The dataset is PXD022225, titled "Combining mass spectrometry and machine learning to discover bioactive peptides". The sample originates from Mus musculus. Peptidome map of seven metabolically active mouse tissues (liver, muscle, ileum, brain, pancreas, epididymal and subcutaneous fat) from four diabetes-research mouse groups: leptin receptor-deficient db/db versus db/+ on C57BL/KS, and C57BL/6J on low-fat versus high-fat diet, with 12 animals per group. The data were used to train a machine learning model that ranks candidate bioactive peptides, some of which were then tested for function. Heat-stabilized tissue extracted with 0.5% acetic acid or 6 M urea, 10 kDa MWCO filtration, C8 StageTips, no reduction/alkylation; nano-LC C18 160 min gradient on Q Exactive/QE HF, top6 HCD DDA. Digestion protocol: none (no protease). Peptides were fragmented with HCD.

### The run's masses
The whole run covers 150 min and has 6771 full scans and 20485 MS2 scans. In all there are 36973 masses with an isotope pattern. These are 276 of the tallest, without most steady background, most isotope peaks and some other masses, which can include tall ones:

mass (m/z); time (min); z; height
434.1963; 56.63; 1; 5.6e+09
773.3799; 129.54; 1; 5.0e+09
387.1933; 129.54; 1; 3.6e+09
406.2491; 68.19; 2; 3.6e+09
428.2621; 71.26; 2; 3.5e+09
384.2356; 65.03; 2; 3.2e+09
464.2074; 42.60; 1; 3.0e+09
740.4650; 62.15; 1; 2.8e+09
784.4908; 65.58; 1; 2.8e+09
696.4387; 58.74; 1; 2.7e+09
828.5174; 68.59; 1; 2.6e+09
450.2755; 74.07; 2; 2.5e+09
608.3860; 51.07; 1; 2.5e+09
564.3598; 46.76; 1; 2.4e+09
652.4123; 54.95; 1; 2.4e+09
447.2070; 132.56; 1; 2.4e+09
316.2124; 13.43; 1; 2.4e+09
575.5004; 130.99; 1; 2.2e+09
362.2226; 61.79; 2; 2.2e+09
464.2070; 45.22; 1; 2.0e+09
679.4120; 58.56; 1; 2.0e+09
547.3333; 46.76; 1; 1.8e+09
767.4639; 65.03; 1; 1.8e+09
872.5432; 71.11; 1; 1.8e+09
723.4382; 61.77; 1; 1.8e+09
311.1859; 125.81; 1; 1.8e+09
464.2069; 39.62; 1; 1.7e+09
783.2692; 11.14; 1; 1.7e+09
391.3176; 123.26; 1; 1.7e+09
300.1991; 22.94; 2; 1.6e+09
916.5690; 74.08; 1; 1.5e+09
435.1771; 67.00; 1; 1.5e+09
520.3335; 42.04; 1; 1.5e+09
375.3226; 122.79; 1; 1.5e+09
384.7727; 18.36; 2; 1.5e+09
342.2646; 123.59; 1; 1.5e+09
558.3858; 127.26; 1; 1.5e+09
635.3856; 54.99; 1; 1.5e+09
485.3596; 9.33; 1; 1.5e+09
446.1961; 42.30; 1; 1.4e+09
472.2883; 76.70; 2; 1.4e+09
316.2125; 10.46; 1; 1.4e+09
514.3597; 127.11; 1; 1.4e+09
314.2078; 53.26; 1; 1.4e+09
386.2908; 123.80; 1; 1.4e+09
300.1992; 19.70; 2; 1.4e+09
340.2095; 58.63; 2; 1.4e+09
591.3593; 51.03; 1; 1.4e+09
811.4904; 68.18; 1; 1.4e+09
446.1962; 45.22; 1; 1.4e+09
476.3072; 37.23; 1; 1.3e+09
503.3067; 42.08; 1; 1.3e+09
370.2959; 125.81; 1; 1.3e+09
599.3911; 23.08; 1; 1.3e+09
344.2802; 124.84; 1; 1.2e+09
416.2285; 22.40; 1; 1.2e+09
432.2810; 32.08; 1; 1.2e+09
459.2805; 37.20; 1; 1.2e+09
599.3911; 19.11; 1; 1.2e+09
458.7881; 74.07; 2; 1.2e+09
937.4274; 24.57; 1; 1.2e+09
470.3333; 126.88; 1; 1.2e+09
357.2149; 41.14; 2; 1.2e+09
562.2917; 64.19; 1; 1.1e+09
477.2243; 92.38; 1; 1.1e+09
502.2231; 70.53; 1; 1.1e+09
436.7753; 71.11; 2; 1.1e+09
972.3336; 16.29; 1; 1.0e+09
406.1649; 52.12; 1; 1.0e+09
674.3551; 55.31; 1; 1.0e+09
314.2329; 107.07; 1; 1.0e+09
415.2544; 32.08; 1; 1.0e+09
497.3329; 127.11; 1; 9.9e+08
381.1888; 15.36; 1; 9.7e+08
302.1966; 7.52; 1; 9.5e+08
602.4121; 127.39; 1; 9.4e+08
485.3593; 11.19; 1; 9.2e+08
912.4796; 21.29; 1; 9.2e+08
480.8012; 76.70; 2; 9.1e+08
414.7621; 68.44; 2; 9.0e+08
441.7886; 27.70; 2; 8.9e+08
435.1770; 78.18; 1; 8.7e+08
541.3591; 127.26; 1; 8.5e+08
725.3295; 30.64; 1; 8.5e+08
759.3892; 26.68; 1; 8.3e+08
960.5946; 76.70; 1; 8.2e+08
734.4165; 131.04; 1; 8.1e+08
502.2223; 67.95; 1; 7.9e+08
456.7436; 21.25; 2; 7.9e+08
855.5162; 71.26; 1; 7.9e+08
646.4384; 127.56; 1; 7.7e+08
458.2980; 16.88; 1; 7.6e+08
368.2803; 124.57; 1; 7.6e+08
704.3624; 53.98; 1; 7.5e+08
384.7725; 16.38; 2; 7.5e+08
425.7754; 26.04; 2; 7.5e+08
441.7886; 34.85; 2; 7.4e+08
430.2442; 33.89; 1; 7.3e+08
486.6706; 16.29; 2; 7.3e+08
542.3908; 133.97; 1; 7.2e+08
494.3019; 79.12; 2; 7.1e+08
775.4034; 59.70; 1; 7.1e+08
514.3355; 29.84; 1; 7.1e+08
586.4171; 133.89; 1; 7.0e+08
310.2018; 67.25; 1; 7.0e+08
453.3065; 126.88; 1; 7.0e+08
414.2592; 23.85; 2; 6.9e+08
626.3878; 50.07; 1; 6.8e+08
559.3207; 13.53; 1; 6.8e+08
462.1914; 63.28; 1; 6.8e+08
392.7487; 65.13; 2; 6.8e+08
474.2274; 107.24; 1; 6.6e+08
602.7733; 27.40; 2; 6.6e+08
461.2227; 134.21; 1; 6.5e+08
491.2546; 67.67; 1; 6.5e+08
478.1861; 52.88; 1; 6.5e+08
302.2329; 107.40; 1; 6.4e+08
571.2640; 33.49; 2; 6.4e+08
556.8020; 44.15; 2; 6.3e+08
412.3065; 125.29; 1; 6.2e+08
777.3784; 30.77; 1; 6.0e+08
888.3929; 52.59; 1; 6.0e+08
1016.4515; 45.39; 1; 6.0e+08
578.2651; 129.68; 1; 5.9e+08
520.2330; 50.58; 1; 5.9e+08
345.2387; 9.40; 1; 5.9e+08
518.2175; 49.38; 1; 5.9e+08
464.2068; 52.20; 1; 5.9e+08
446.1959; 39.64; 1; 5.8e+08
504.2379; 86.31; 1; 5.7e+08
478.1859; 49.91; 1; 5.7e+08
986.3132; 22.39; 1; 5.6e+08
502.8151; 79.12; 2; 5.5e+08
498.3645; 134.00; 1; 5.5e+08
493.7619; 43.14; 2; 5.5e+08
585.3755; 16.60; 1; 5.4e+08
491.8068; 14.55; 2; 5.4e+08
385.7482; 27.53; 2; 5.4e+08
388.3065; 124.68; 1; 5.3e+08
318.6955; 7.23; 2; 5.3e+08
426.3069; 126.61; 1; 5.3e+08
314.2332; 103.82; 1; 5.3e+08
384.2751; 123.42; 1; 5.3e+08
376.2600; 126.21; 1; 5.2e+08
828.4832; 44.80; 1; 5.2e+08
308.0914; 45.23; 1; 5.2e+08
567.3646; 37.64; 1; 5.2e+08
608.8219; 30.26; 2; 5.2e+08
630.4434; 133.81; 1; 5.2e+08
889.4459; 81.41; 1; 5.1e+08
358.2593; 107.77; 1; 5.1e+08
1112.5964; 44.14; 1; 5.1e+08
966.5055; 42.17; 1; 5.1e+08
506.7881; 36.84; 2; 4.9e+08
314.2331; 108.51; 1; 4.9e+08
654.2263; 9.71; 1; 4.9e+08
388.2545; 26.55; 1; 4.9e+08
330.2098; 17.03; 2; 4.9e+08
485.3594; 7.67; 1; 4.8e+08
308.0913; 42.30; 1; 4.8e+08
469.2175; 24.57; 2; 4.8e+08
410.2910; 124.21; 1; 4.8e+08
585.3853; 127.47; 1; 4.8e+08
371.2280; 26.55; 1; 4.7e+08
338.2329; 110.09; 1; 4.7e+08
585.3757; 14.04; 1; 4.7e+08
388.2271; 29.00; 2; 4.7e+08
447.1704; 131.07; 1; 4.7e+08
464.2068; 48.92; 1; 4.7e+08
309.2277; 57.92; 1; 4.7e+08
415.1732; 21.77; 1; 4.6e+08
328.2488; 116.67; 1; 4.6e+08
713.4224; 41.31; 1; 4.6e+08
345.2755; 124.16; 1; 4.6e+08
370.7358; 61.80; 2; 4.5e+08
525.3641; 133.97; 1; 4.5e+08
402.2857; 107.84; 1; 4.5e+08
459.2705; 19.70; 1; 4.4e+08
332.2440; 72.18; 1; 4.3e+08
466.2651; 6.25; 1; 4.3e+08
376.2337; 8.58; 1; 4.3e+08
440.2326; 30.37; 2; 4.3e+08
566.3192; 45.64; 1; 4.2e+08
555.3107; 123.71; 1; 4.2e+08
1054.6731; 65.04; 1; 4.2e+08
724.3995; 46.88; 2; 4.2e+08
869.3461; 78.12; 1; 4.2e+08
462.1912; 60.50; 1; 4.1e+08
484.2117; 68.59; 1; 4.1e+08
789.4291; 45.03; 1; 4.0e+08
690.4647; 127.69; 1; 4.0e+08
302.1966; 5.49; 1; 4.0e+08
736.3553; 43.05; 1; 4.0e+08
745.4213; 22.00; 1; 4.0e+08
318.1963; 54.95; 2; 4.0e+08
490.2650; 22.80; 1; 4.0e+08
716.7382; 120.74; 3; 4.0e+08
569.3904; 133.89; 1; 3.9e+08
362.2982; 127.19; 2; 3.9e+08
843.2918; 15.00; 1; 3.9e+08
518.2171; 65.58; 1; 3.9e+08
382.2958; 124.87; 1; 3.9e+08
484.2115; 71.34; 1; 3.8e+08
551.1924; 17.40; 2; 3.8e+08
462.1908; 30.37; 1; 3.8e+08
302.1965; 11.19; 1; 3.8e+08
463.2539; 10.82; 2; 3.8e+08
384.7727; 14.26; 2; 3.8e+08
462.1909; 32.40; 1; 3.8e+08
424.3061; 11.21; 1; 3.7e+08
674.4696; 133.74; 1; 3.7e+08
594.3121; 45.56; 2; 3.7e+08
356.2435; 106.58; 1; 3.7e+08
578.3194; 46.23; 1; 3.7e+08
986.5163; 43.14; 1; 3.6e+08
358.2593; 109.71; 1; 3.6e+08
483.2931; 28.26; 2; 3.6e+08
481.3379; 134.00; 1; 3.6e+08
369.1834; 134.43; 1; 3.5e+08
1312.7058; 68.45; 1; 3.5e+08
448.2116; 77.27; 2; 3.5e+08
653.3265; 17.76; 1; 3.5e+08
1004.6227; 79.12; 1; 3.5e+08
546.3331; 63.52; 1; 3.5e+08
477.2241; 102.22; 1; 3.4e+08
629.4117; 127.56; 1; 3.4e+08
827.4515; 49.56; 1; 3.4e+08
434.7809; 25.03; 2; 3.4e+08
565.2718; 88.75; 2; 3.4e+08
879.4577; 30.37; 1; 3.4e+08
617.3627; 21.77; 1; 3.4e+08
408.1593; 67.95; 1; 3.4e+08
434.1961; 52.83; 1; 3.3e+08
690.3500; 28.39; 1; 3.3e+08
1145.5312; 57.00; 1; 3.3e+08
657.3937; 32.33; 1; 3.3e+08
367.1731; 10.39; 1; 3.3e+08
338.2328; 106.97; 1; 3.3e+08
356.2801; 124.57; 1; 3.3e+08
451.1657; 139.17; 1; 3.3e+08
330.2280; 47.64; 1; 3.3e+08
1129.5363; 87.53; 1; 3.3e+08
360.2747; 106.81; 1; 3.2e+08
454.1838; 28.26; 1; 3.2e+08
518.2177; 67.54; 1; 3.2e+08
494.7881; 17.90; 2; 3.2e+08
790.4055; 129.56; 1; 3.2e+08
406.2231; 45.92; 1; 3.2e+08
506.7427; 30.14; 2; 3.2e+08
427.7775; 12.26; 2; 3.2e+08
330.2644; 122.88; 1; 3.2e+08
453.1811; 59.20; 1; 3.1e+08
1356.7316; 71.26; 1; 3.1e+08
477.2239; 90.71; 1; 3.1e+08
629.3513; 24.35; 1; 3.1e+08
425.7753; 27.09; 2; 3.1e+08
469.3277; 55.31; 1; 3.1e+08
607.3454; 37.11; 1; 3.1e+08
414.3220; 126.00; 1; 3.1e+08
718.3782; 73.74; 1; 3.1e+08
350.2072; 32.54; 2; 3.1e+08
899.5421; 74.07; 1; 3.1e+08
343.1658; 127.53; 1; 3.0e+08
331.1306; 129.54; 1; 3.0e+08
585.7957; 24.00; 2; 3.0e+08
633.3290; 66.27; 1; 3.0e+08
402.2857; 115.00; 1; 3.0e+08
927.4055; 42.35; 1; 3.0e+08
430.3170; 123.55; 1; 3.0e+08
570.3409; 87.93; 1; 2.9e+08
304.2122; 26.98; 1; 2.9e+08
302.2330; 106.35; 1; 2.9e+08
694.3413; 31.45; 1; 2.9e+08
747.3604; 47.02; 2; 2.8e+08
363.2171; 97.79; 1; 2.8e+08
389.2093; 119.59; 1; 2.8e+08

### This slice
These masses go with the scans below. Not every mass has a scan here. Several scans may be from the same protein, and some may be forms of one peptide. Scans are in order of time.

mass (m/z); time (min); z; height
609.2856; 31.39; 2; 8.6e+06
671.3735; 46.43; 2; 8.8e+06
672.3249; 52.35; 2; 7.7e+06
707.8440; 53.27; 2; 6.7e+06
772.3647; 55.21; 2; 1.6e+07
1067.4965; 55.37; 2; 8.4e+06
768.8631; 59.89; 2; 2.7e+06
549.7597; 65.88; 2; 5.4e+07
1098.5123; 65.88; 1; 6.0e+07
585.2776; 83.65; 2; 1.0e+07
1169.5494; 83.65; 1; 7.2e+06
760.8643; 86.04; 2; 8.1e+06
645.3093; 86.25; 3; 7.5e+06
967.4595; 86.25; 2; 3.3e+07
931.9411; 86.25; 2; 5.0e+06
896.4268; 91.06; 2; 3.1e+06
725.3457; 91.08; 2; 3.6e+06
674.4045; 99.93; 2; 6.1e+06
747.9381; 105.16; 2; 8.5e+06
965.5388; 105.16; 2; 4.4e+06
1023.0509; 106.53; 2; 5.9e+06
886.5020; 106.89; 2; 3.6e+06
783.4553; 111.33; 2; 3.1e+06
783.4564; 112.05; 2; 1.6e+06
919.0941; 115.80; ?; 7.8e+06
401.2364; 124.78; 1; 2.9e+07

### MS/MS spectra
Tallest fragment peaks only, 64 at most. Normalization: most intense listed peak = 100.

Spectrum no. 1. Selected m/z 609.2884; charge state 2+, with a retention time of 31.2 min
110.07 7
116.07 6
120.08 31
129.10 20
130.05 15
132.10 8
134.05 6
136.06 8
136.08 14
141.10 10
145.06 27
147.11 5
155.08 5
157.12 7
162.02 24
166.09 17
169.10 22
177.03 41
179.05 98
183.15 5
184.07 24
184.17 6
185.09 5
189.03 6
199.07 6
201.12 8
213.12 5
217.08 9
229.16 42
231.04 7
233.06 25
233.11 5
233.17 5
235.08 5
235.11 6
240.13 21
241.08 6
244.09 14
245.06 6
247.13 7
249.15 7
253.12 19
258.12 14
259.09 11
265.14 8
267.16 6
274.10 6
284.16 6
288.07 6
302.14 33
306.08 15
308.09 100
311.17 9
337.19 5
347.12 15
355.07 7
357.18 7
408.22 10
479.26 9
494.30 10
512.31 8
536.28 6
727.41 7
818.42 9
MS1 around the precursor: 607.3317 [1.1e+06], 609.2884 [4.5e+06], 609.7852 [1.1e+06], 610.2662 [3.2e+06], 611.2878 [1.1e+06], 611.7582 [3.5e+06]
Sequence: APAPAAGPGQM[+15.9949]SF
How sure: 99%
Protein: ATP synthase F(1) complex subunit delta, mitochondrial (Atp5f1d, Q9D3D9)
Peak assignments: Imm-F = 120.08 | a2 = 141.10 | y1 = 166.09 | b2 = 169.10 | y2-H2O = 235.11 | b3 = 240.13 | y2 = 253.12 | b4 = 337.19 | b5 = 408.22 | b6 = 479.26 | b7 = 536.28 | b10 = 818.42

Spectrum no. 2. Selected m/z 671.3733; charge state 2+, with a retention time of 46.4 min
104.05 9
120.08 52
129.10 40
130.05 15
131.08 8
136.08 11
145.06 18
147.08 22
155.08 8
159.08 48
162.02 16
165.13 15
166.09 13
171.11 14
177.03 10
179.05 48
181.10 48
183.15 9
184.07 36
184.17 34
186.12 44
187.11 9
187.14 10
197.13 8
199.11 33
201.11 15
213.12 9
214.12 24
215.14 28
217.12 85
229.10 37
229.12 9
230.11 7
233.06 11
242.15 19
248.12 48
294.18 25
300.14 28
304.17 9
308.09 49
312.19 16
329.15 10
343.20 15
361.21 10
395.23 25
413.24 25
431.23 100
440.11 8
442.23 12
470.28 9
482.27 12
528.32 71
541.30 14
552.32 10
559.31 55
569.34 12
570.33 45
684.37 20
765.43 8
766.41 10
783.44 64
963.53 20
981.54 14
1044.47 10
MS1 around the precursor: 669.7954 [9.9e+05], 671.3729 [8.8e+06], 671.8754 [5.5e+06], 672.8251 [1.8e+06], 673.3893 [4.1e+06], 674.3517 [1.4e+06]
Sequence: NVKQVDVPTLTGA
How sure: 99%
Protein: ATP synthase F(1) complex subunit delta, mitochondrial (Atp5f1d, Q9D3D9)
Peak assignments: y2 = 147.08 | a2 = 186.12 | b2 = 214.12 | y3-H2O = 230.11 | y3 = 248.12 | internal-PTL-H2O = 294.18 | internal-PTL = 312.19 | y4-H2O = 343.20 | y4 = 361.21 | internal-PTLT = 413.24 | internal-QVDV = 442.23 | b4 = 470.28 | b9-H2O++ = 482.27 | y6-H2O = 541.30 | b5-NH3 = 552.32 | y6 = 559.31 | b5 = 569.34 | b6 = 684.37 | b7-H2O = 765.43 | b7-NH3 = 766.41 | b7 = 783.44 | b9-H2O = 963.53 | b9 = 981.54

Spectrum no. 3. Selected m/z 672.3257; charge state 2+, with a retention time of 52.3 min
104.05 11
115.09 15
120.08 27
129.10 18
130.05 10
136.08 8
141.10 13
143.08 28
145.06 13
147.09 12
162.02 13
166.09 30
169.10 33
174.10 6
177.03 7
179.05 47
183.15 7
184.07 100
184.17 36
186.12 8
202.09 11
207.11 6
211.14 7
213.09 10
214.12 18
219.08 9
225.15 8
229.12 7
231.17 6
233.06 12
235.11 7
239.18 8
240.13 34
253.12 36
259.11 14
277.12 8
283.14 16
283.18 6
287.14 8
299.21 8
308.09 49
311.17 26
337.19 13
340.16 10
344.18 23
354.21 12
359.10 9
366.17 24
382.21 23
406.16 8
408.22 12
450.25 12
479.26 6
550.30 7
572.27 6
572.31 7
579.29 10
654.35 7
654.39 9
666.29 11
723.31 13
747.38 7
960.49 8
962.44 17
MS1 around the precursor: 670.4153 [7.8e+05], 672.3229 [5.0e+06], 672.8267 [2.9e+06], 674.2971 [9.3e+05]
Sequence: AAAPAPAAGPGQMSF
How sure: 99%
Protein: ATP synthase F(1) complex subunit delta, mitochondrial (Atp5f1d, Q9D3D9)
Peak assignments: Imm-M = 104.05 | a2 = 115.09 | Imm-F = 120.08 | b2 = 143.08 | y1 = 166.09 | a3 = 186.12 | b3 = 214.12 | y2-H2O = 235.11 | internal-AAP = 240.13 | y2 = 253.12 | internal-PGQ = 283.14 | a4 = 283.18 | b4 = 311.17 | internal-APAP = 337.19 | internal-GPGQ = 340.16 | a5 = 354.21 | b5 = 382.21 | internal-PAPAA = 408.22 | b6 = 479.26 | b7 = 550.30 | y6 = 666.29 | y7 = 723.31 | b12 = 960.49 | y10 = 962.44

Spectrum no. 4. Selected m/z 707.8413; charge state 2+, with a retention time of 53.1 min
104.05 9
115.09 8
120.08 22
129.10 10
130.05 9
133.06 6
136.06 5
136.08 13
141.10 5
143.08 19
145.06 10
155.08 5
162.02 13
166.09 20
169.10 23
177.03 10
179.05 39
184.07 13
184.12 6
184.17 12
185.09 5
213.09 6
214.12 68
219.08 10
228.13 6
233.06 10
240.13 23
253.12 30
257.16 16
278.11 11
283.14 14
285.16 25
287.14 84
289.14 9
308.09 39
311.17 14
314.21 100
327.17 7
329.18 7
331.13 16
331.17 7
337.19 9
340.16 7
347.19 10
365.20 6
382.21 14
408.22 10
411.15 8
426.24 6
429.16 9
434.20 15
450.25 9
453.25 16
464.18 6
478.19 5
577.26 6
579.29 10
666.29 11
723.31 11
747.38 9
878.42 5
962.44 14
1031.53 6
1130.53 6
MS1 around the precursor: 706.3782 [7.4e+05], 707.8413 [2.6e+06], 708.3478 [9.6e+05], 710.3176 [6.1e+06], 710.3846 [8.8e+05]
Against scan 3, the neutral mass is about 71.03 Da heavier. The peaks in common include scan 3's b2, b3, y1, y2, y6, y7 and y10. Moved by the same mass: scan 3's b4 to 382.21 (b5 here), b5 to 453.25 (b6 here), b12 to 1031.53 (b13 here).
Sequence: AAAAPAPAAGPGQMSF
How sure: 99%
Protein: ATP synthase F(1) complex subunit delta, mitochondrial (Atp5f1d, Q9D3D9)
Peak assignments: Imm-M = 104.05 | a2 = 115.09 | Imm-F = 120.08 | b2 = 143.08 | y1 = 166.09 | b3 = 214.12 | internal-AAP = 240.13 | y2 = 253.12 | a4 = 257.16 | internal-PGQ = 283.14 | b4 = 285.16 | internal-AAAP = 311.17 | internal-APAP = 337.19 | internal-GPGQ = 340.16 | b5 = 382.21 | internal-PAPAA = 408.22 | b6 = 453.25 | y6 = 666.29 | y7 = 723.31 | y10 = 962.44 | b13 = 1031.53 | y12 = 1130.53

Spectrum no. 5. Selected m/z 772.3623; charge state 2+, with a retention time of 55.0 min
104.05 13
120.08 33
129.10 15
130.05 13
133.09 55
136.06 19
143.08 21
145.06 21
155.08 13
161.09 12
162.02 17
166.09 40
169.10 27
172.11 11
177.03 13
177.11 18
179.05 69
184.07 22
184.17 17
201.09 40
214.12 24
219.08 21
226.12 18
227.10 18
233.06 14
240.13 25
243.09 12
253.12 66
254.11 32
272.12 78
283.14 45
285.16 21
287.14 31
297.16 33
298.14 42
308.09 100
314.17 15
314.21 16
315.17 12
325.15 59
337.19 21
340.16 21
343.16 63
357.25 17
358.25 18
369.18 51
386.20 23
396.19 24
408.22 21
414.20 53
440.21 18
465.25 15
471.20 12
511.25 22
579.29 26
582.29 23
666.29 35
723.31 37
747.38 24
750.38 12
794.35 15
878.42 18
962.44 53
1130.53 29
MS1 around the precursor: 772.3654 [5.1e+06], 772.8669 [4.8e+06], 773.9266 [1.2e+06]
Compared with scan 4, this peptide measures about 129.04 Da heavier. Shared peaks include scan 4's y1, y2, y6, y7, y10 and y12. Shifted by that mass: scan 4's b2 to 272.12 (b3 here), b3 to 343.16 (b4 here), b4 to 414.20 (b5 here), b5 to 511.25 (b6 here), b6 to 582.29 (b7 here).
Sequence: EAAAAPAPAAGPGQMSF
How sure: 99%
Protein: ATP synthase F(1) complex subunit delta, mitochondrial (Atp5f1d, Q9D3D9)
Peak assignments: Imm-M = 104.05 | Imm-F = 120.08 | y1 = 166.09 | b2 = 201.09 | internal-AAA = 214.12 | internal-AGP = 226.12 | internal-AAP = 240.13 | y2 = 253.12 | b3-H2O = 254.11 | b3 = 272.12 | internal-PGQ = 283.14 | internal-AAAA = 285.16 | internal-PAAG = 297.16 | a4 = 315.17 | b4-H2O = 325.15 | internal-APAP = 337.19 | internal-GPGQ = 340.16 | b4 = 343.16 | a5 = 386.20 | b5-H2O = 396.19 | internal-PAPAA = 408.22 | b5 = 414.20 | internal-PAPAAG = 465.25 | b6 = 511.25 | b7 = 582.29 | y6 = 666.29 | y7 = 723.31 | b9 = 750.38 | y8 = 794.35 | y10 = 962.44 | y12 = 1130.53

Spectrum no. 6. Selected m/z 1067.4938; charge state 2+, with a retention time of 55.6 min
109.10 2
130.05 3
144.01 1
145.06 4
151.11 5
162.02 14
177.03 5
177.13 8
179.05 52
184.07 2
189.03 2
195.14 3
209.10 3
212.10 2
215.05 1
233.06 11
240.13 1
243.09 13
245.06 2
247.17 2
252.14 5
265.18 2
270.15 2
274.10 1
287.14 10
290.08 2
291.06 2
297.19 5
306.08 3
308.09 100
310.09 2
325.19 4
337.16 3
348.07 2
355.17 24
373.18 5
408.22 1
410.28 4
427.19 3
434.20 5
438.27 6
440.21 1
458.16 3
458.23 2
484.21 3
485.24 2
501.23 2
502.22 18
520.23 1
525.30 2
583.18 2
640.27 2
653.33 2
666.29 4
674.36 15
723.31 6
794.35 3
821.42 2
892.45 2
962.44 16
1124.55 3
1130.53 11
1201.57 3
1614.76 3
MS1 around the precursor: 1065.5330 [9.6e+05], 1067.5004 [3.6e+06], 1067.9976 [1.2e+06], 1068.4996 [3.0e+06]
Sequence: AEAAAAPAPAAGPGQM[+15.9949]SFTFASP
How sure: 55%
Not ruled out: something else - 45%
Protein: ATP synthase F(1) complex subunit delta, mitochondrial (Atp5f1d, Q9D3D9), if the peptide is right
Peak assignments: b6 = 485.24 | b8 = 653.33 | b10 = 821.42 | b11 = 892.45

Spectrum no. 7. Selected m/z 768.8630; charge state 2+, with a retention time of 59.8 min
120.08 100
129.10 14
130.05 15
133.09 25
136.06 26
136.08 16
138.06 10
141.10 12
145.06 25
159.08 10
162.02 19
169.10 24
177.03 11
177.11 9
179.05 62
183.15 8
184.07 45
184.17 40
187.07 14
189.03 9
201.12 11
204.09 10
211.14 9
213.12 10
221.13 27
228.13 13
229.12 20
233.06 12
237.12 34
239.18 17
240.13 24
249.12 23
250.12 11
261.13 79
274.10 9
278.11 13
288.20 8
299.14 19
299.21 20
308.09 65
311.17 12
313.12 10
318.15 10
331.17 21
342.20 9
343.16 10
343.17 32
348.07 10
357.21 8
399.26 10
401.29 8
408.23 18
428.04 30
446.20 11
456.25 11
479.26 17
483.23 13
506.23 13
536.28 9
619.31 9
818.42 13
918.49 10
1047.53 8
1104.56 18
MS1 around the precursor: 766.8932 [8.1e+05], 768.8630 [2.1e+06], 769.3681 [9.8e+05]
Against scan 1, this peptide measures about 319.15 Da heavier. Shared peaks include that scan's b2, b3, b5, b6, b7 and b10.
Sequence: APAPAAGPGQM[+15.9949]SFTFA
How sure: 90%
Protein: ATP synthase F(1) complex subunit delta, mitochondrial (Atp5f1d, Q9D3D9)
Peak assignments: Imm-F = 120.08 | a2 = 141.10 | b2 = 169.10 | y2 = 237.12 | b3 = 240.13 | internal-APAA = 311.17 | b5 = 408.23 | b6 = 479.26 | b7 = 536.28 | b10 = 818.42

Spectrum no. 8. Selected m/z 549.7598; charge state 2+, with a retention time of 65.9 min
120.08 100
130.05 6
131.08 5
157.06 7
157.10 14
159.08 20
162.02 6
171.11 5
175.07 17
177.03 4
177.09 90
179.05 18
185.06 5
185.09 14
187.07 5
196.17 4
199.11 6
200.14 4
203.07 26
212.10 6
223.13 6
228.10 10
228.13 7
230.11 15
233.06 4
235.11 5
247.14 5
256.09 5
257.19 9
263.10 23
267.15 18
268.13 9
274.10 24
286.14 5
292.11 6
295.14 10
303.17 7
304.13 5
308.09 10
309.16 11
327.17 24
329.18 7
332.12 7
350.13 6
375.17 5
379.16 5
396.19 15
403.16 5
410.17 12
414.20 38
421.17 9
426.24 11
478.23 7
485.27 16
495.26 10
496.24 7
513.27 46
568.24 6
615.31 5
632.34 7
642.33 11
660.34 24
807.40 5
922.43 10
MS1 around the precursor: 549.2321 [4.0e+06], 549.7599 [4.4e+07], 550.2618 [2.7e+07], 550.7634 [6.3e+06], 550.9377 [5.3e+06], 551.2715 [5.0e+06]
Sequence: SPTQVFFDSA
How sure: 99%
Protein: ATP synthase F(1) complex subunit delta, mitochondrial (Atp5f1d, Q9D3D9)
Peak assignments: Imm-F = 120.08 | a2 = 157.10 | y2-H2O = 159.08 | internal-PT-CO = 171.11 | internal-DS-CO = 175.07 | y2 = 177.09 | internal-DS-H2O = 185.06 | b2 = 185.09 | internal-PT = 199.11 | internal-QV-CO = 200.14 | internal-DS = 203.07 | internal-TQ-H2O = 212.10 | internal-QV = 228.13 | internal-TQ = 230.11 | internal-FD-CO = 235.11 | internal-VF = 247.14 | internal-FD = 263.10 | internal-FF-CO = 267.15 | b3-H2O = 268.13 | y3-H2O = 274.10 | b3 = 286.14 | y3 = 292.11 | internal-FF = 295.14 | internal-PTQ-H2O = 309.16 | internal-PTQ = 327.17 | internal-TQV = 329.18 | internal-FDS-H2O = 332.12 | internal-FDS = 350.13 | b4-H2O = 396.19 | internal-FFD = 410.17 | b4 = 414.20 | y4-H2O = 421.17 | internal-PTQV = 426.24 | a5 = 485.27 | b5-H2O = 495.26 | b5-NH3 = 496.24 | b5 = 513.27 | y5-H2O = 568.24 | a6 = 632.34 | b6-H2O = 642.33 | b6 = 660.34 | b7 = 807.40 | b8 = 922.43

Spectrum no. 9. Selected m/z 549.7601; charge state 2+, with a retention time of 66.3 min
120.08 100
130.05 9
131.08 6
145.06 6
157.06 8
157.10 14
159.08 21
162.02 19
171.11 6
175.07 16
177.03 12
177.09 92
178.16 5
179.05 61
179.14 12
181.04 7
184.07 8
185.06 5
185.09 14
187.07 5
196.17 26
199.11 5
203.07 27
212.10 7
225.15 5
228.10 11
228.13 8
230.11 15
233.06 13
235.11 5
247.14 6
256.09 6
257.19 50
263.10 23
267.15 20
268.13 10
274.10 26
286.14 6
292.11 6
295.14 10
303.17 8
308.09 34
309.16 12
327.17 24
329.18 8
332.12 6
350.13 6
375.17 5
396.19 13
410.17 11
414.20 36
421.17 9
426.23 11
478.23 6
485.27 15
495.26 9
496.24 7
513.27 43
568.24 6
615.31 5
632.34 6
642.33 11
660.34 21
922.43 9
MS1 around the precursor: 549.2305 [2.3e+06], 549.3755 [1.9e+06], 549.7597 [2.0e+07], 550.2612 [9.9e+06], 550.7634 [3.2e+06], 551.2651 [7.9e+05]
The same precursor as scan 8 and at about the same time. The peaks in common include scan 8's b2, b3, b4, b5, b6, b8, y2 and y3.
Sequence: SPTQVFFDSA
How sure: 99%
Protein: ATP synthase F(1) complex subunit delta, mitochondrial (Atp5f1d, Q9D3D9)
Peak assignments: Imm-F = 120.08 | a2 = 157.10 | y2-H2O = 159.08 | internal-PT-CO = 171.11 | internal-DS-CO = 175.07 | y2 = 177.09 | internal-DS-H2O = 185.06 | b2 = 185.09 | internal-PT = 199.11 | internal-DS = 203.07 | internal-TQ-H2O = 212.10 | internal-QV = 228.13 | internal-TQ = 230.11 | internal-FD-CO = 235.11 | internal-VF = 247.14 | internal-FD = 263.10 | internal-FF-CO = 267.15 | b3-H2O = 268.13 | y3-H2O = 274.10 | b3 = 286.14 | y3 = 292.11 | internal-FF = 295.14 | internal-PTQ-H2O = 309.16 | internal-PTQ = 327.17 | internal-TQV = 329.18 | internal-FDS-H2O = 332.12 | internal-FDS = 350.13 | b4-H2O = 396.19 | internal-FFD = 410.17 | b4 = 414.20 | y4-H2O = 421.17 | internal-PTQV = 426.23 | a5 = 485.27 | b5-H2O = 495.26 | b5-NH3 = 496.24 | b5 = 513.27 | y5-H2O = 568.24 | a6 = 632.34 | b6-H2O = 642.33 | b6 = 660.34 | b8 = 922.43

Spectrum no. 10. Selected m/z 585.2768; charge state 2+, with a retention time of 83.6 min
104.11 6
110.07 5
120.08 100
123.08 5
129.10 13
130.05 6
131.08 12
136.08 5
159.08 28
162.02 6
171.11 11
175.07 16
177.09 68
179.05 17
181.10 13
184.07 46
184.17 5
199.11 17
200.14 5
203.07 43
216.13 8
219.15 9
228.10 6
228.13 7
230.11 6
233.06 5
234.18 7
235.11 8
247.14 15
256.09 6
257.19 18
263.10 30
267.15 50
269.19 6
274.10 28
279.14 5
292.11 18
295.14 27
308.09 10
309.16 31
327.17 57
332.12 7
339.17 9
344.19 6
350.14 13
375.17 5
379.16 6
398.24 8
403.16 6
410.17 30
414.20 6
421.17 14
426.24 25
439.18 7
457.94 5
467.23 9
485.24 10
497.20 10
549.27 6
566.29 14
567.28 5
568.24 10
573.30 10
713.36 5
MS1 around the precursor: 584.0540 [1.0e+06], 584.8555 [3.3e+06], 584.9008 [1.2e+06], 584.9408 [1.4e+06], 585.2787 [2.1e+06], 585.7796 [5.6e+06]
Relative to scan 9, the neutral mass is about 71.03 Da heavier. The peaks in common include scan 9's y2 and y3. Moved by the same mass: scan 9's b4 to 485.24 (b5 here).
Sequence: ASPTQVFFDSA
How sure: 99%
Protein: ATP synthase F(1) complex subunit delta, mitochondrial (Atp5f1d, Q9D3D9)
Peak assignments: Imm-F = 120.08 | a2 = 131.08 | b2 = 159.08 | y2 = 177.09 | a3 = 228.13 | y3-H2O = 274.10 | y3 = 292.11 | internal-PTQ-H2O = 309.16 | internal-PTQ = 327.17 | internal-FDS-H2O = 332.12 | b4-H2O = 339.17 | internal-FDS = 350.14 | internal-FFD = 410.17 | internal-SPTQ = 414.20 | y4-H2O = 421.17 | internal-PTQV = 426.24 | y4 = 439.18 | b5-H2O = 467.23 | b5 = 485.24 | internal-FFDS = 497.20 | b6-H2O = 566.29 | b6-NH3 = 567.28 | y5-H2O = 568.24 | internal-PTQVF = 573.30 | b7-H2O = 713.36

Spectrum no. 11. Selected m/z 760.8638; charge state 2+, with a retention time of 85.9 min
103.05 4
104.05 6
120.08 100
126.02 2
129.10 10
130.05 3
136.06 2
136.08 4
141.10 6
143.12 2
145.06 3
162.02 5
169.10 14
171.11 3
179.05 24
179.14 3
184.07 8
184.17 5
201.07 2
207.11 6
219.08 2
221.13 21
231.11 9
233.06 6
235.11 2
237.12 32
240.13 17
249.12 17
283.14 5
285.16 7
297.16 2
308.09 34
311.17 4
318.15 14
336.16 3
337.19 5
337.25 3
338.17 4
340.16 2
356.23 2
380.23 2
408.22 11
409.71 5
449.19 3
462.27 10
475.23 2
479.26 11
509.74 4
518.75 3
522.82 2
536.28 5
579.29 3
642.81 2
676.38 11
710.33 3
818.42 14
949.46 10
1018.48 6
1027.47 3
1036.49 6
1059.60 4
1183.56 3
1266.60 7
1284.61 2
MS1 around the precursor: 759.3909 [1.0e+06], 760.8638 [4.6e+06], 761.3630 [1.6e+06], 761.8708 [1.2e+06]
Relative to scan 7, this peptide measures about 16.00 Da lighter. Shared peaks include that scan's b2, b3, b5, b6, b7, b10 and y2.
Sequence: APAPAAGPGQMSFTFA
How sure: 99%
Protein: ATP synthase F(1) complex subunit delta, mitochondrial (Atp5f1d, Q9D3D9)
Peak assignments: Imm-M = 104.05 | Imm-F = 120.08 | a2 = 141.10 | b2 = 169.10 | internal-MS-H2O = 201.07 | internal-SF-CO = 207.11 | internal-MS = 219.08 | internal-FT-CO = 221.13 | internal-FT-H2O = 231.11 | internal-SF = 235.11 | y2 = 237.12 | b3 = 240.13 | internal-FT = 249.12 | internal-PGQ = 283.14 | internal-PAAG = 297.16 | internal-APAA = 311.17 | internal-SFT-H2O = 318.15 | internal-SFT = 336.16 | b4 = 337.19 | y3 = 338.17 | internal-GPGQ = 340.16 | a5 = 380.23 | b5 = 408.22 | b6 = 479.26 | b7 = 536.28 | b10 = 818.42 | b11 = 949.46 | b12-H2O = 1018.48 | b12 = 1036.49 | b13 = 1183.56 | b14-H2O = 1266.60 | b14 = 1284.61

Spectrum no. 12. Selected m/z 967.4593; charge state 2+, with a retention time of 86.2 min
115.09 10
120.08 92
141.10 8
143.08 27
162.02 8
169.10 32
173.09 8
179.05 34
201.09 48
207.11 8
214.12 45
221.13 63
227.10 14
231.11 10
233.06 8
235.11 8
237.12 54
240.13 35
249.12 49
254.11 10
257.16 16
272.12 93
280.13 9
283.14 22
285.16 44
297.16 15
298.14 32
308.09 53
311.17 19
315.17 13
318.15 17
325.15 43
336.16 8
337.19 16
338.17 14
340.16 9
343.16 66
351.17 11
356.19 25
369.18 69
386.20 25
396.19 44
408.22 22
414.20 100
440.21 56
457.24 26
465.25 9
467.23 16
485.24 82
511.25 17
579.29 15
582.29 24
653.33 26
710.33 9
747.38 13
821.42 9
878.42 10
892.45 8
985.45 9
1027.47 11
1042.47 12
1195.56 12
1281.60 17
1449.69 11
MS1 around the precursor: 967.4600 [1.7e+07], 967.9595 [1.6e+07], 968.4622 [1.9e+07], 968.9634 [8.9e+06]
Relative to scan 11, this peptide measures about 413.19 Da heavier. The peaks in common include that scan's y2 and y3. Shifted by that mass: that scan's b2 to 582.29 (b7 here), b3 to 653.33 (b8 here), b5 to 821.42 (b10 here), b6 to 892.45 (b11 here), b12 to 1449.69 (b17 here).
Sequence: AEAAAAPAPAAGPGQMSFTFA
How sure: 99%
Protein: ATP synthase F(1) complex subunit delta, mitochondrial (Atp5f1d, Q9D3D9)
Peak assignments: internal-AA-CO = 115.09 | Imm-F = 120.08 | internal-AP-CO = 141.10 | internal-AA = 143.08 | internal-AP = 169.10 | a2 = 173.09 | b2 = 201.09 | internal-SF-CO = 207.11 | internal-AAA = 214.12 | internal-FT-CO = 221.13 | internal-FT-H2O = 231.11 | internal-SF = 235.11 | y2 = 237.12 | internal-AAP = 240.13 | internal-FT = 249.12 | b3-H2O = 254.11 | b3 = 272.12 | internal-PGQ = 283.14 | internal-AAAA = 285.16 | internal-PAAG = 297.16 | internal-AAAP = 311.17 | a4 = 315.17 | internal-SFT-H2O = 318.15 | b4-H2O = 325.15 | internal-SFT = 336.16 | internal-APAP = 337.19 | y3 = 338.17 | internal-GPGQ = 340.16 | b4 = 343.16 | a5 = 386.20 | b5-H2O = 396.19 | internal-PAPAA = 408.22 | b5 = 414.20 | a6 = 457.24 | internal-PAPAAG = 465.25 | b6-H2O = 467.23 | b6 = 485.24 | b7 = 582.29 | b8 = 653.33 | b10 = 821.42 | b11 = 892.45 | y9 = 985.45 | y10 = 1042.47 | y13 = 1281.60 | b17 = 1449.69

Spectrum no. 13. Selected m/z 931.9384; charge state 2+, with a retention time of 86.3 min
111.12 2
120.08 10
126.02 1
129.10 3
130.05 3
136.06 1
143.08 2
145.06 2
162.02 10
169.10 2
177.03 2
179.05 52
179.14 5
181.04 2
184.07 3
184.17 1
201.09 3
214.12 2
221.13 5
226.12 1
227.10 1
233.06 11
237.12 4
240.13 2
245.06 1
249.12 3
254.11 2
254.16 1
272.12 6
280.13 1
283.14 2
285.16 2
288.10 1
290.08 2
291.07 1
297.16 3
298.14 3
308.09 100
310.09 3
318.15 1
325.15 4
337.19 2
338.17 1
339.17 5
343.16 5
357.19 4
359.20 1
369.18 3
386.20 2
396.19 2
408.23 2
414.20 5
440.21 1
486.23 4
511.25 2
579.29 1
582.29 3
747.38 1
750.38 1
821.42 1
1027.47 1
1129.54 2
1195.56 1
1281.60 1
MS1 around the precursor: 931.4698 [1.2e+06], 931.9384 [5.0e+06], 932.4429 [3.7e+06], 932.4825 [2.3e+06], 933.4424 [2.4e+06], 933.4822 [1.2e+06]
Relative to scan 12, this peptide measures about 71.04 Da lighter. Shared peaks include scan 12's y2, y3 and y13. Moved by the same mass: scan 12's b3 to 201.09 (b2 here), b4 to 272.12 (b3 here), b5 to 343.16 (b4 here), b6 to 414.20 (b5 here), b7 to 511.25 (b6 here).
Sequence: EAAAAPAPAAGPGQMSFTFA
How sure: 99%
Protein: ATP synthase F(1) complex subunit delta, mitochondrial (Atp5f1d, Q9D3D9)
Peak assignments: Imm-F = 120.08 | b2 = 201.09 | y2 = 237.12 | b3-H2O = 254.11 | b3 = 272.12 | b4-H2O = 325.15 | y3 = 338.17 | b4 = 343.16 | a5 = 386.20 | b5-H2O = 396.19 | b5 = 414.20 | b6 = 511.25 | b7 = 582.29 | b9 = 750.38 | b10 = 821.42 | y13 = 1281.60

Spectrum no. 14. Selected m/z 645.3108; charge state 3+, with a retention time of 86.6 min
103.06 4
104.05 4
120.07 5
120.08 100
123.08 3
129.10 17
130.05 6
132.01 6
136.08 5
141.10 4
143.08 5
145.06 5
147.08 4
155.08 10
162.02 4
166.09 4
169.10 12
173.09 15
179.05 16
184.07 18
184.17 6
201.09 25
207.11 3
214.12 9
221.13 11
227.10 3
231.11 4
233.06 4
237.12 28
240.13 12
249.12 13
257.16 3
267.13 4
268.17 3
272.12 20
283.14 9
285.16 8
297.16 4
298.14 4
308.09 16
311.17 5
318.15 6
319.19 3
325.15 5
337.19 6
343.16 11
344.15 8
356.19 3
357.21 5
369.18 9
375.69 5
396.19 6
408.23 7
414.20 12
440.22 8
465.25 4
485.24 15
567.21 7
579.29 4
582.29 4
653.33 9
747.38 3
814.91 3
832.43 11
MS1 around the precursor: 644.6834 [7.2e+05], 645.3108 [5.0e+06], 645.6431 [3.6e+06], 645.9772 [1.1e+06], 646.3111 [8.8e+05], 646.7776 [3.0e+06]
The same neutral mass as scan 12, at another charge and at about the same time. The peaks in common include that scan's b2, b3, b4, b5, b6, b7, b8 and y2.
Sequence: AEAAAAPAPAAGPGQMSFTFA
How sure: 90%
Protein: ATP synthase F(1) complex subunit delta, mitochondrial (Atp5f1d, Q9D3D9)
Peak assignments: Imm-M = 104.05 | Imm-F = 120.08 | internal-AP-CO = 141.10 | internal-AA = 143.08 | internal-GP = 155.08 | internal-AP = 169.10 | a2 = 173.09 | b2 = 201.09 | internal-AAA = 214.12 | internal-FT-CO = 221.13 | internal-FT-H2O = 231.11 | y2 = 237.12 | internal-AAP = 240.13 | internal-FT = 249.12 | b3 = 272.12 | internal-PGQ = 283.14 | internal-AAAA = 285.16 | internal-PAAG = 297.16 | internal-AAAP = 311.17 | b4-H2O = 325.15 | internal-APAP = 337.19 | b4 = 343.16 | b5-H2O = 396.19 | internal-PAPAA = 408.23 | b5 = 414.20 | internal-PAPAAG = 465.25 | b6 = 485.24 | b7 = 582.29 | b8 = 653.33

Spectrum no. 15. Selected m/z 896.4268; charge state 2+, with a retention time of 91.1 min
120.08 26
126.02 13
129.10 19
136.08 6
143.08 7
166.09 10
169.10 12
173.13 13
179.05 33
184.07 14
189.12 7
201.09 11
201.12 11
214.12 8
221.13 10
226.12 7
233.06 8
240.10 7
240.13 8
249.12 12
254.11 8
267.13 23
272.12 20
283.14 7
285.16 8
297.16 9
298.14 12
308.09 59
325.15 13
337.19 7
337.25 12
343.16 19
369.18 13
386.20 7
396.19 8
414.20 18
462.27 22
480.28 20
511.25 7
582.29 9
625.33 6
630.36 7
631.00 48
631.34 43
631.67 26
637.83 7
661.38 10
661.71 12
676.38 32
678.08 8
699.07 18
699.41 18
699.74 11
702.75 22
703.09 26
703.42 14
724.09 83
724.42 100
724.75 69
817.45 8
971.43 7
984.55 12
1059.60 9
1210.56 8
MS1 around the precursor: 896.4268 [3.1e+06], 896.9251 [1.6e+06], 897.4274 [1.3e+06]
Relative to scan 13, this peptide measures about 71.02 Da lighter. Shared peaks include that scan's b2, b3, b4, b5, b6 and b7. Shifted by that mass: that scan's y13 to 1210.56 (y12 here).
Sequence: EAAAAPAPAAGPGQMSFTF
How sure: 98%
Protein: ATP synthase F(1) complex subunit delta, mitochondrial (Atp5f1d, Q9D3D9)
Peak assignments: Imm-F = 120.08 | y1 = 166.09 | b2 = 201.09 | y2-H2O = 249.12 | b3-H2O = 254.11 | y2 = 267.13 | b3 = 272.12 | b4-H2O = 325.15 | b4 = 343.16 | a5 = 386.20 | b5-H2O = 396.19 | b5 = 414.20 | b6 = 511.25 | b7 = 582.29 | y9 = 971.43 | y12 = 1210.56

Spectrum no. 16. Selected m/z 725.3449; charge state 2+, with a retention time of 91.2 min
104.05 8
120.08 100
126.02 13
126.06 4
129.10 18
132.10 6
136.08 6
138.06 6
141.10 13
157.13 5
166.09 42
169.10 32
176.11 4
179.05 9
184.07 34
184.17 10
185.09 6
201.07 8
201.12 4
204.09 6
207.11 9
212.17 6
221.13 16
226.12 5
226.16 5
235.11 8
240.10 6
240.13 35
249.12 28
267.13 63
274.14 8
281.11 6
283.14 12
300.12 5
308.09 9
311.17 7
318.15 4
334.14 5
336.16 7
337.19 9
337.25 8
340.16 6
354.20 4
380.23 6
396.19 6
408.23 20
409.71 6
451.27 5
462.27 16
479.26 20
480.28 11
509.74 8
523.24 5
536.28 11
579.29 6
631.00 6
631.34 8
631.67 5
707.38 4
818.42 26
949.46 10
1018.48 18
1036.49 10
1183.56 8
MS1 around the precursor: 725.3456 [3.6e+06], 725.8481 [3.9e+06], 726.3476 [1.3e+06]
Compared with scan 11, the neutral mass is about 71.04 Da lighter. Recurring here: scan 11's b4, b5, b6, b7, b10, b11, b12 and b13. Moved by the same mass: scan 11's y2 to 166.09 (y1 here), y3 to 267.13 (y2 here).
Sequence: APAPAAGPGQMSFTF
How sure: 99%
Protein: ATP synthase F(1) complex subunit delta, mitochondrial (Atp5f1d, Q9D3D9)
Peak assignments: Imm-M = 104.05 | Imm-F = 120.08 | a2 = 141.10 | y1 = 166.09 | b2 = 169.10 | internal-SF-CO = 207.11 | internal-AGP = 226.12 | internal-SF = 235.11 | b3 = 240.13 | y2-H2O = 249.12 | y2 = 267.13 | internal-PGQ = 283.14 | internal-APAA = 311.17 | internal-SFT-H2O = 318.15 | internal-SFT = 336.16 | b4 = 337.19 | internal-GPGQ = 340.16 | a5 = 380.23 | y3-H2O = 396.19 | b5 = 408.23 | a6 = 451.27 | b6 = 479.26 | b7 = 536.28 | b10 = 818.42 | b11 = 949.46 | b12-H2O = 1018.48 | b12 = 1036.49 | b13 = 1183.56

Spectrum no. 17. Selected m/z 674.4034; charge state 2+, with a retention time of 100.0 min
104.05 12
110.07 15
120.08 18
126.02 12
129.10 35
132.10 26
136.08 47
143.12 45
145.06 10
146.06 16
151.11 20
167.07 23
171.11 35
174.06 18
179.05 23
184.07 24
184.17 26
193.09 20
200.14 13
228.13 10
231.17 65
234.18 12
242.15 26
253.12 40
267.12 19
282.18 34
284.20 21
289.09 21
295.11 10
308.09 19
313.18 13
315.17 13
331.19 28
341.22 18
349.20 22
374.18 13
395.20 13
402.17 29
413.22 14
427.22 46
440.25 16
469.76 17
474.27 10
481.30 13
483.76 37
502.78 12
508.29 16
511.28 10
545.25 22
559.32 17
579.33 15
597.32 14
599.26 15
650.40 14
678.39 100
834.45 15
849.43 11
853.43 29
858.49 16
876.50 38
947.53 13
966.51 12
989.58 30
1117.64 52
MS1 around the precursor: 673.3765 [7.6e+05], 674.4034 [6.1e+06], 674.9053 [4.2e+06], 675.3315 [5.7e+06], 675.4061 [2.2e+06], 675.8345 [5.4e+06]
Sequence: GILASHVPTLQVL
How sure: 99%
Protein: ATP synthase F(1) complex subunit delta, mitochondrial (Atp5f1d, Q9D3D9)
Peak assignments: Imm-H = 110.07 | y1 = 132.10 | a2 = 143.12 | b2 = 171.11 | y2 = 231.17 | b3 = 284.20 | y3-H2O = 341.22 | internal-ASHV = 395.20 | internal-PTLQ = 440.25 | b11++ = 559.32 | b6 = 579.33 | a7 = 650.40 | b7 = 678.39 | b9-H2O = 858.49 | b9 = 876.50 | b10 = 989.58 | b11 = 1117.64

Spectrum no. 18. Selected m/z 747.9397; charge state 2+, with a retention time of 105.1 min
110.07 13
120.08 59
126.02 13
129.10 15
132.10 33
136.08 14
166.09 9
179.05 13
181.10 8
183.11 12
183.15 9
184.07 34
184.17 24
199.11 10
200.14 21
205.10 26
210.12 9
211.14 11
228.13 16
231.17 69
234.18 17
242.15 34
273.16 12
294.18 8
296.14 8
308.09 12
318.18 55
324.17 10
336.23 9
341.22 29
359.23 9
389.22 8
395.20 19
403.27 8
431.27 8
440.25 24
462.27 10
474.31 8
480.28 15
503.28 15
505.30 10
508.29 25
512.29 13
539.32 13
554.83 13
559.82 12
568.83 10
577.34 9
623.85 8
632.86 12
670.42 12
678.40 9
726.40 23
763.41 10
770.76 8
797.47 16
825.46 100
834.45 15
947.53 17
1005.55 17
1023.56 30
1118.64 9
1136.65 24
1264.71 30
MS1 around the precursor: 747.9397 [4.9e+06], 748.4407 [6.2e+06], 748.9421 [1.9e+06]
Compared with scan 17, this peptide measures about 147.07 Da heavier. The peaks in common include that scan's y1 and y2. Moved by the same mass: scan 17's b2 to 318.18 (b3 here), b3 to 431.27 (b4 here), b6 to 726.40 (b7 here), b7 to 825.46 (b8 here), b9 to 1023.56 (b10 here).
Sequence: FGILASHVPTLQVL
How sure: 99%
Protein: ATP synthase F(1) complex subunit delta, mitochondrial (Atp5f1d, Q9D3D9)
Peak assignments: Imm-H = 110.07 | Imm-F = 120.08 | y1 = 132.10 | internal-PT-H2O = 181.10 | internal-PT = 199.11 | internal-QV-CO = 200.14 | b2 = 205.10 | internal-QV = 228.13 | y2 = 231.17 | internal-LQ = 242.15 | internal-ASH = 296.14 | b3 = 318.18 | internal-SHV = 324.17 | y3-H2O = 341.22 | y3 = 359.23 | internal-ASHV = 395.20 | a4 = 403.27 | b4 = 431.27 | internal-PTLQ = 440.25 | b10-H2O++ = 503.28 | b10++ = 512.29 | internal-PTLQV = 539.32 | b11-H2O++ = 559.82 | b11++ = 568.83 | b12-H2O++ = 623.85 | b12++ = 632.86 | y6 = 670.42 | b7 = 726.40 | a8 = 797.47 | b8 = 825.46 | b10-H2O = 1005.55 | b10 = 1023.56 | b11-H2O = 1118.64 | b11 = 1136.65 | b12 = 1264.71

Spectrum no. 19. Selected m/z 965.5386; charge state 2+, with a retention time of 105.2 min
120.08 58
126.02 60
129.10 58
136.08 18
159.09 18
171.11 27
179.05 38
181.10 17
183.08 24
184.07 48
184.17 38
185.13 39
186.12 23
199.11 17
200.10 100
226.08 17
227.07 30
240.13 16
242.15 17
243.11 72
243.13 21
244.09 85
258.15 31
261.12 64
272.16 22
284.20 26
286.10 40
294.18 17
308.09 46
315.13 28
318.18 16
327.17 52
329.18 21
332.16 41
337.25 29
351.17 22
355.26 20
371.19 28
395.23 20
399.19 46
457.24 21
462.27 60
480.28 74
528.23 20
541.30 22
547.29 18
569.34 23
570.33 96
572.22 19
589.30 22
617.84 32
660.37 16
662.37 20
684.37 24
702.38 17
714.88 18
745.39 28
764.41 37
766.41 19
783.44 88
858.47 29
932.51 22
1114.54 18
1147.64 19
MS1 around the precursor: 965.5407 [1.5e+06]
Against scan 2, this peptide measures about 588.33 Da heavier. Shared peaks include scan 2's b5, b6 and b7. Moved by the same mass: scan 2's y6 to 1147.64 (y12 here).
Sequence: NVKQVDVPTLTGAFGILAS
How sure: 90%
Protein: ATP synthase F(1) complex subunit delta, mitochondrial (Atp5f1d, Q9D3D9)
Peak assignments: Imm-F = 120.08 | a2 = 186.12 | y3-H2O = 272.16 | b5 = 569.34 | b12-H2O++ = 617.84 | y7-H2O = 660.37 | b13++ = 662.37 | b6 = 684.37 | b15++ = 764.41 | b7-NH3 = 766.41 | b7 = 783.44 | y12 = 1147.64

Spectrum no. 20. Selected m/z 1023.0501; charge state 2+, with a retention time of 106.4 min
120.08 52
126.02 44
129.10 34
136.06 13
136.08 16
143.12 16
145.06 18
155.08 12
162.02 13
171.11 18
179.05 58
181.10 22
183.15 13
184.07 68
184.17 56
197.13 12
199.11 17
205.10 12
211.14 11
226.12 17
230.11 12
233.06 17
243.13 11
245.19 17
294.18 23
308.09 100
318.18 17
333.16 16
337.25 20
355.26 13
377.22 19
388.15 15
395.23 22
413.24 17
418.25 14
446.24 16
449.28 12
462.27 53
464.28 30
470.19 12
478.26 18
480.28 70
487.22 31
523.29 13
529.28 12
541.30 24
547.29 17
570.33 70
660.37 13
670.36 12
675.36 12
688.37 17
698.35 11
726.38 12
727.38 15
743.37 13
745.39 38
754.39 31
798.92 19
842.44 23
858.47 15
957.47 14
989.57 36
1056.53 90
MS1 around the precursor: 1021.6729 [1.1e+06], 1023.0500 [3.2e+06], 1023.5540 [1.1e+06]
Sequence: DSANVKQVDVPTLTGAFGIL
How sure: 90%
Protein: ATP synthase F(1) complex subunit delta, mitochondrial (Atp5f1d, Q9D3D9)
Peak assignments: Imm-F = 120.08 | internal-TGA = 230.11 | y2 = 245.19 | internal-FGI = 318.18 | internal-GAFG = 333.16 | b4 = 388.15 | internal-PTLT = 413.24 | y4 = 449.28 | b5-NH3 = 470.19 | b5 = 487.22 | internal-PTLTGA = 541.30 | y7-H2O = 660.37 | b13-H2O++ = 675.36 | b7 = 743.37 | b15-H2O++ = 754.39 | b16++ = 798.92 | b8 = 842.44 | b9 = 957.47 | y10 = 989.57 | b10 = 1056.53

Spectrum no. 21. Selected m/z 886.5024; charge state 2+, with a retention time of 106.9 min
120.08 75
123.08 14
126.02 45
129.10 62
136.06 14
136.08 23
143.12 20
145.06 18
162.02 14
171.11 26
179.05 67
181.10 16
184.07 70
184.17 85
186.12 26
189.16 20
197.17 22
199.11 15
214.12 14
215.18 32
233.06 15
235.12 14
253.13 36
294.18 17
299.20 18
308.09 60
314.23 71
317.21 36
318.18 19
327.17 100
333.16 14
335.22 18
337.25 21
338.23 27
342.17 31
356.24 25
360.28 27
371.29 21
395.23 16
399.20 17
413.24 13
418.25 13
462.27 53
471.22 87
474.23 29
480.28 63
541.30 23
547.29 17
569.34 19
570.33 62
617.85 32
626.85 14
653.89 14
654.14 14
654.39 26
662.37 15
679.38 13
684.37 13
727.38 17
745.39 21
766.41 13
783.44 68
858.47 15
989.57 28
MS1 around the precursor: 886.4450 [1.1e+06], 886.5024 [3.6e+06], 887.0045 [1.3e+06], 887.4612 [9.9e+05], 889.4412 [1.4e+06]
Compared with scan 19, this peptide measures about 158.07 Da lighter. Recurring here: scan 19's b5, b6, b7 and b13++. Moved by the same mass: scan 19's y12 to 989.57 (y10 here).
Sequence: NVKQVDVPTLTGAFGIL
How sure: 90%
Protein: ATP synthase F(1) complex subunit delta, mitochondrial (Atp5f1d, Q9D3D9)
Peak assignments: Imm-F = 120.08 | a2 = 186.12 | b2 = 214.12 | b5 = 569.34 | b12-H2O++ = 617.85 | b12++ = 626.85 | b13++ = 662.37 | b6 = 684.37 | b7-NH3 = 766.41 | b7 = 783.44 | y10 = 989.57

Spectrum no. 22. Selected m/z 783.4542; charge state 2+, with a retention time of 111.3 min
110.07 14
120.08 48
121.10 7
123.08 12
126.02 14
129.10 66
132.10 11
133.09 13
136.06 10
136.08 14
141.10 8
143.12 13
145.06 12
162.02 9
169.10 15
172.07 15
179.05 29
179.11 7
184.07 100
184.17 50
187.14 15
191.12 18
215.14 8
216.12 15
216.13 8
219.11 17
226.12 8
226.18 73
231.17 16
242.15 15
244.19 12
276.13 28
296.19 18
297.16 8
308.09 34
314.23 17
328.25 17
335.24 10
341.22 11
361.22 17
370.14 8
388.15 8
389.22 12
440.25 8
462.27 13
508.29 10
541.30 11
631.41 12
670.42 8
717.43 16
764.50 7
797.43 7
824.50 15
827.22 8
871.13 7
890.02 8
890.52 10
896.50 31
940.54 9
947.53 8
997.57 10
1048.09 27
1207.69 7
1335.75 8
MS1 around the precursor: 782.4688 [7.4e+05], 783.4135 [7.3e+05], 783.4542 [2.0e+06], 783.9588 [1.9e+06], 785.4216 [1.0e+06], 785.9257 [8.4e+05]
Compared with scan 18, the neutral mass is about 71.03 Da heavier. Recurring here: scan 18's y1, y2 and y6. Shifted by that mass: scan 18's b2 to 276.13 (b3 here), b3 to 389.22 (b4 here), b7 to 797.43 (b8 here), b8 to 896.50 (b9 here), b11 to 1207.69 (b12 here).
Sequence: AFGILASHVPTLQVL
How sure: 99%
Protein: ATP synthase F(1) complex subunit delta, mitochondrial (Atp5f1d, Q9D3D9)
Peak assignments: Imm-H = 110.07 | Imm-F = 120.08 | y1 = 132.10 | a2 = 191.12 | b2 = 219.11 | y2 = 231.17 | b3 = 276.13 | y3-H2O = 341.22 | a4 = 361.22 | b4 = 389.22 | internal-PTLQ = 440.25 | y6 = 670.42 | b8 = 797.43 | b9 = 896.50 | b12 = 1207.69 | b13 = 1335.75

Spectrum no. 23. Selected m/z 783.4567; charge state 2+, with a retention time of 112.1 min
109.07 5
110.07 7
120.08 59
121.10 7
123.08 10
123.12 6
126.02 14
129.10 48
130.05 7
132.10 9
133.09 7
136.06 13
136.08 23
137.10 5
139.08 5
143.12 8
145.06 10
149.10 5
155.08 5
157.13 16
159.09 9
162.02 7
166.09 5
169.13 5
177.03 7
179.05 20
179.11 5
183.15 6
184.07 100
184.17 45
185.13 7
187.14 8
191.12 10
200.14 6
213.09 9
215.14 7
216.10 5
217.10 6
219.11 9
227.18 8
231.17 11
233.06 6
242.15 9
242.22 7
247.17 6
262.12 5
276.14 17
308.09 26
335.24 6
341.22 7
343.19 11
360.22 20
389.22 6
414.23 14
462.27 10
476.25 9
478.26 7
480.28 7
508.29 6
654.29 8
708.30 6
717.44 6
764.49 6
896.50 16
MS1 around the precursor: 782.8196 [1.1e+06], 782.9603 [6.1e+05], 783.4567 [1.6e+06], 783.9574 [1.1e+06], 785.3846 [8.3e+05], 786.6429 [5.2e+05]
Same precursor as scan 22. The peaks in common include that scan's b2, b3, b4, b9, y1 and y2.
Sequence: AFGILASHVPTLQVL
How sure: 90%
Protein: ATP synthase F(1) complex subunit delta, mitochondrial (Atp5f1d, Q9D3D9)
Peak assignments: Imm-H = 110.07 | Imm-F = 120.08 | y1 = 132.10 | a2 = 191.12 | b2 = 219.11 | y2 = 231.17 | b3 = 276.14 | y3-H2O = 341.22 | b4 = 389.22 | b9 = 896.50

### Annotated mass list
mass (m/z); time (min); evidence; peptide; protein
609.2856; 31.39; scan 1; APAPAAGPGQM[+15.9949]SF; Atp5f1d
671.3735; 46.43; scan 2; NVKQVDVPTLTGA; Atp5f1d
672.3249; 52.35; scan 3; AAAPAPAAGPGQMSF; Atp5f1d
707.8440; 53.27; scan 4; AAAAPAPAAGPGQMSF; Atp5f1d
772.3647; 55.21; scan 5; EAAAAPAPAAGPGQMSF; Atp5f1d
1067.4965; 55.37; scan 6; AEAAAAPAPAAGPGQM[+15.9949]SFTFASP (uncertain); Atp5f1d, if the peptide is right
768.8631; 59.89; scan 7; APAPAAGPGQM[+15.9949]SFTFA; Atp5f1d
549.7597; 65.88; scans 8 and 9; SPTQVFFDSA; Atp5f1d
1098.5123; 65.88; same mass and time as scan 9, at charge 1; SPTQVFFDSA; Atp5f1d
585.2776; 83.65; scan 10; ASPTQVFFDSA; Atp5f1d
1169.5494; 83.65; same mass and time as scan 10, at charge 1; ASPTQVFFDSA; Atp5f1d
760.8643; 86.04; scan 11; APAPAAGPGQMSFTFA; Atp5f1d
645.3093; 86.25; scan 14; AEAAAAPAPAAGPGQMSFTFA; Atp5f1d
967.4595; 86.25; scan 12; AEAAAAPAPAAGPGQMSFTFA; Atp5f1d
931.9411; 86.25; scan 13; EAAAAPAPAAGPGQMSFTFA; Atp5f1d
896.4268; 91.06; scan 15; EAAAAPAPAAGPGQMSFTF; Atp5f1d
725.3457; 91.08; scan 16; APAPAAGPGQMSFTF; Atp5f1d
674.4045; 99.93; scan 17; GILASHVPTLQVL; Atp5f1d
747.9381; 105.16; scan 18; FGILASHVPTLQVL; Atp5f1d
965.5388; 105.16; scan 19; NVKQVDVPTLTGAFGILAS; Atp5f1d
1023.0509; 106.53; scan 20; DSANVKQVDVPTLTGAFGIL; Atp5f1d
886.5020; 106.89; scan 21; NVKQVDVPTLTGAFGIL; Atp5f1d
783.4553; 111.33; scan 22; AFGILASHVPTLQVL; Atp5f1d
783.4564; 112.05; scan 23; AFGILASHVPTLQVL; Atp5f1d
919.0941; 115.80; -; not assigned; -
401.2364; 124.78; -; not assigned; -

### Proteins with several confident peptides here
- Scans 1, 2, 3, 4, 5, 7, 8, 9, 10, 11, 12, 13, 14, 15, 16, 17, 18, 19, 20, 21, 22 and 23: 18 peptides of ATP synthase F(1) complex subunit delta, mitochondrial (Atp5f1d, Q9D3D9). These scans cover residues 23-80 of its 168 residues. Scan 6 may belong here too.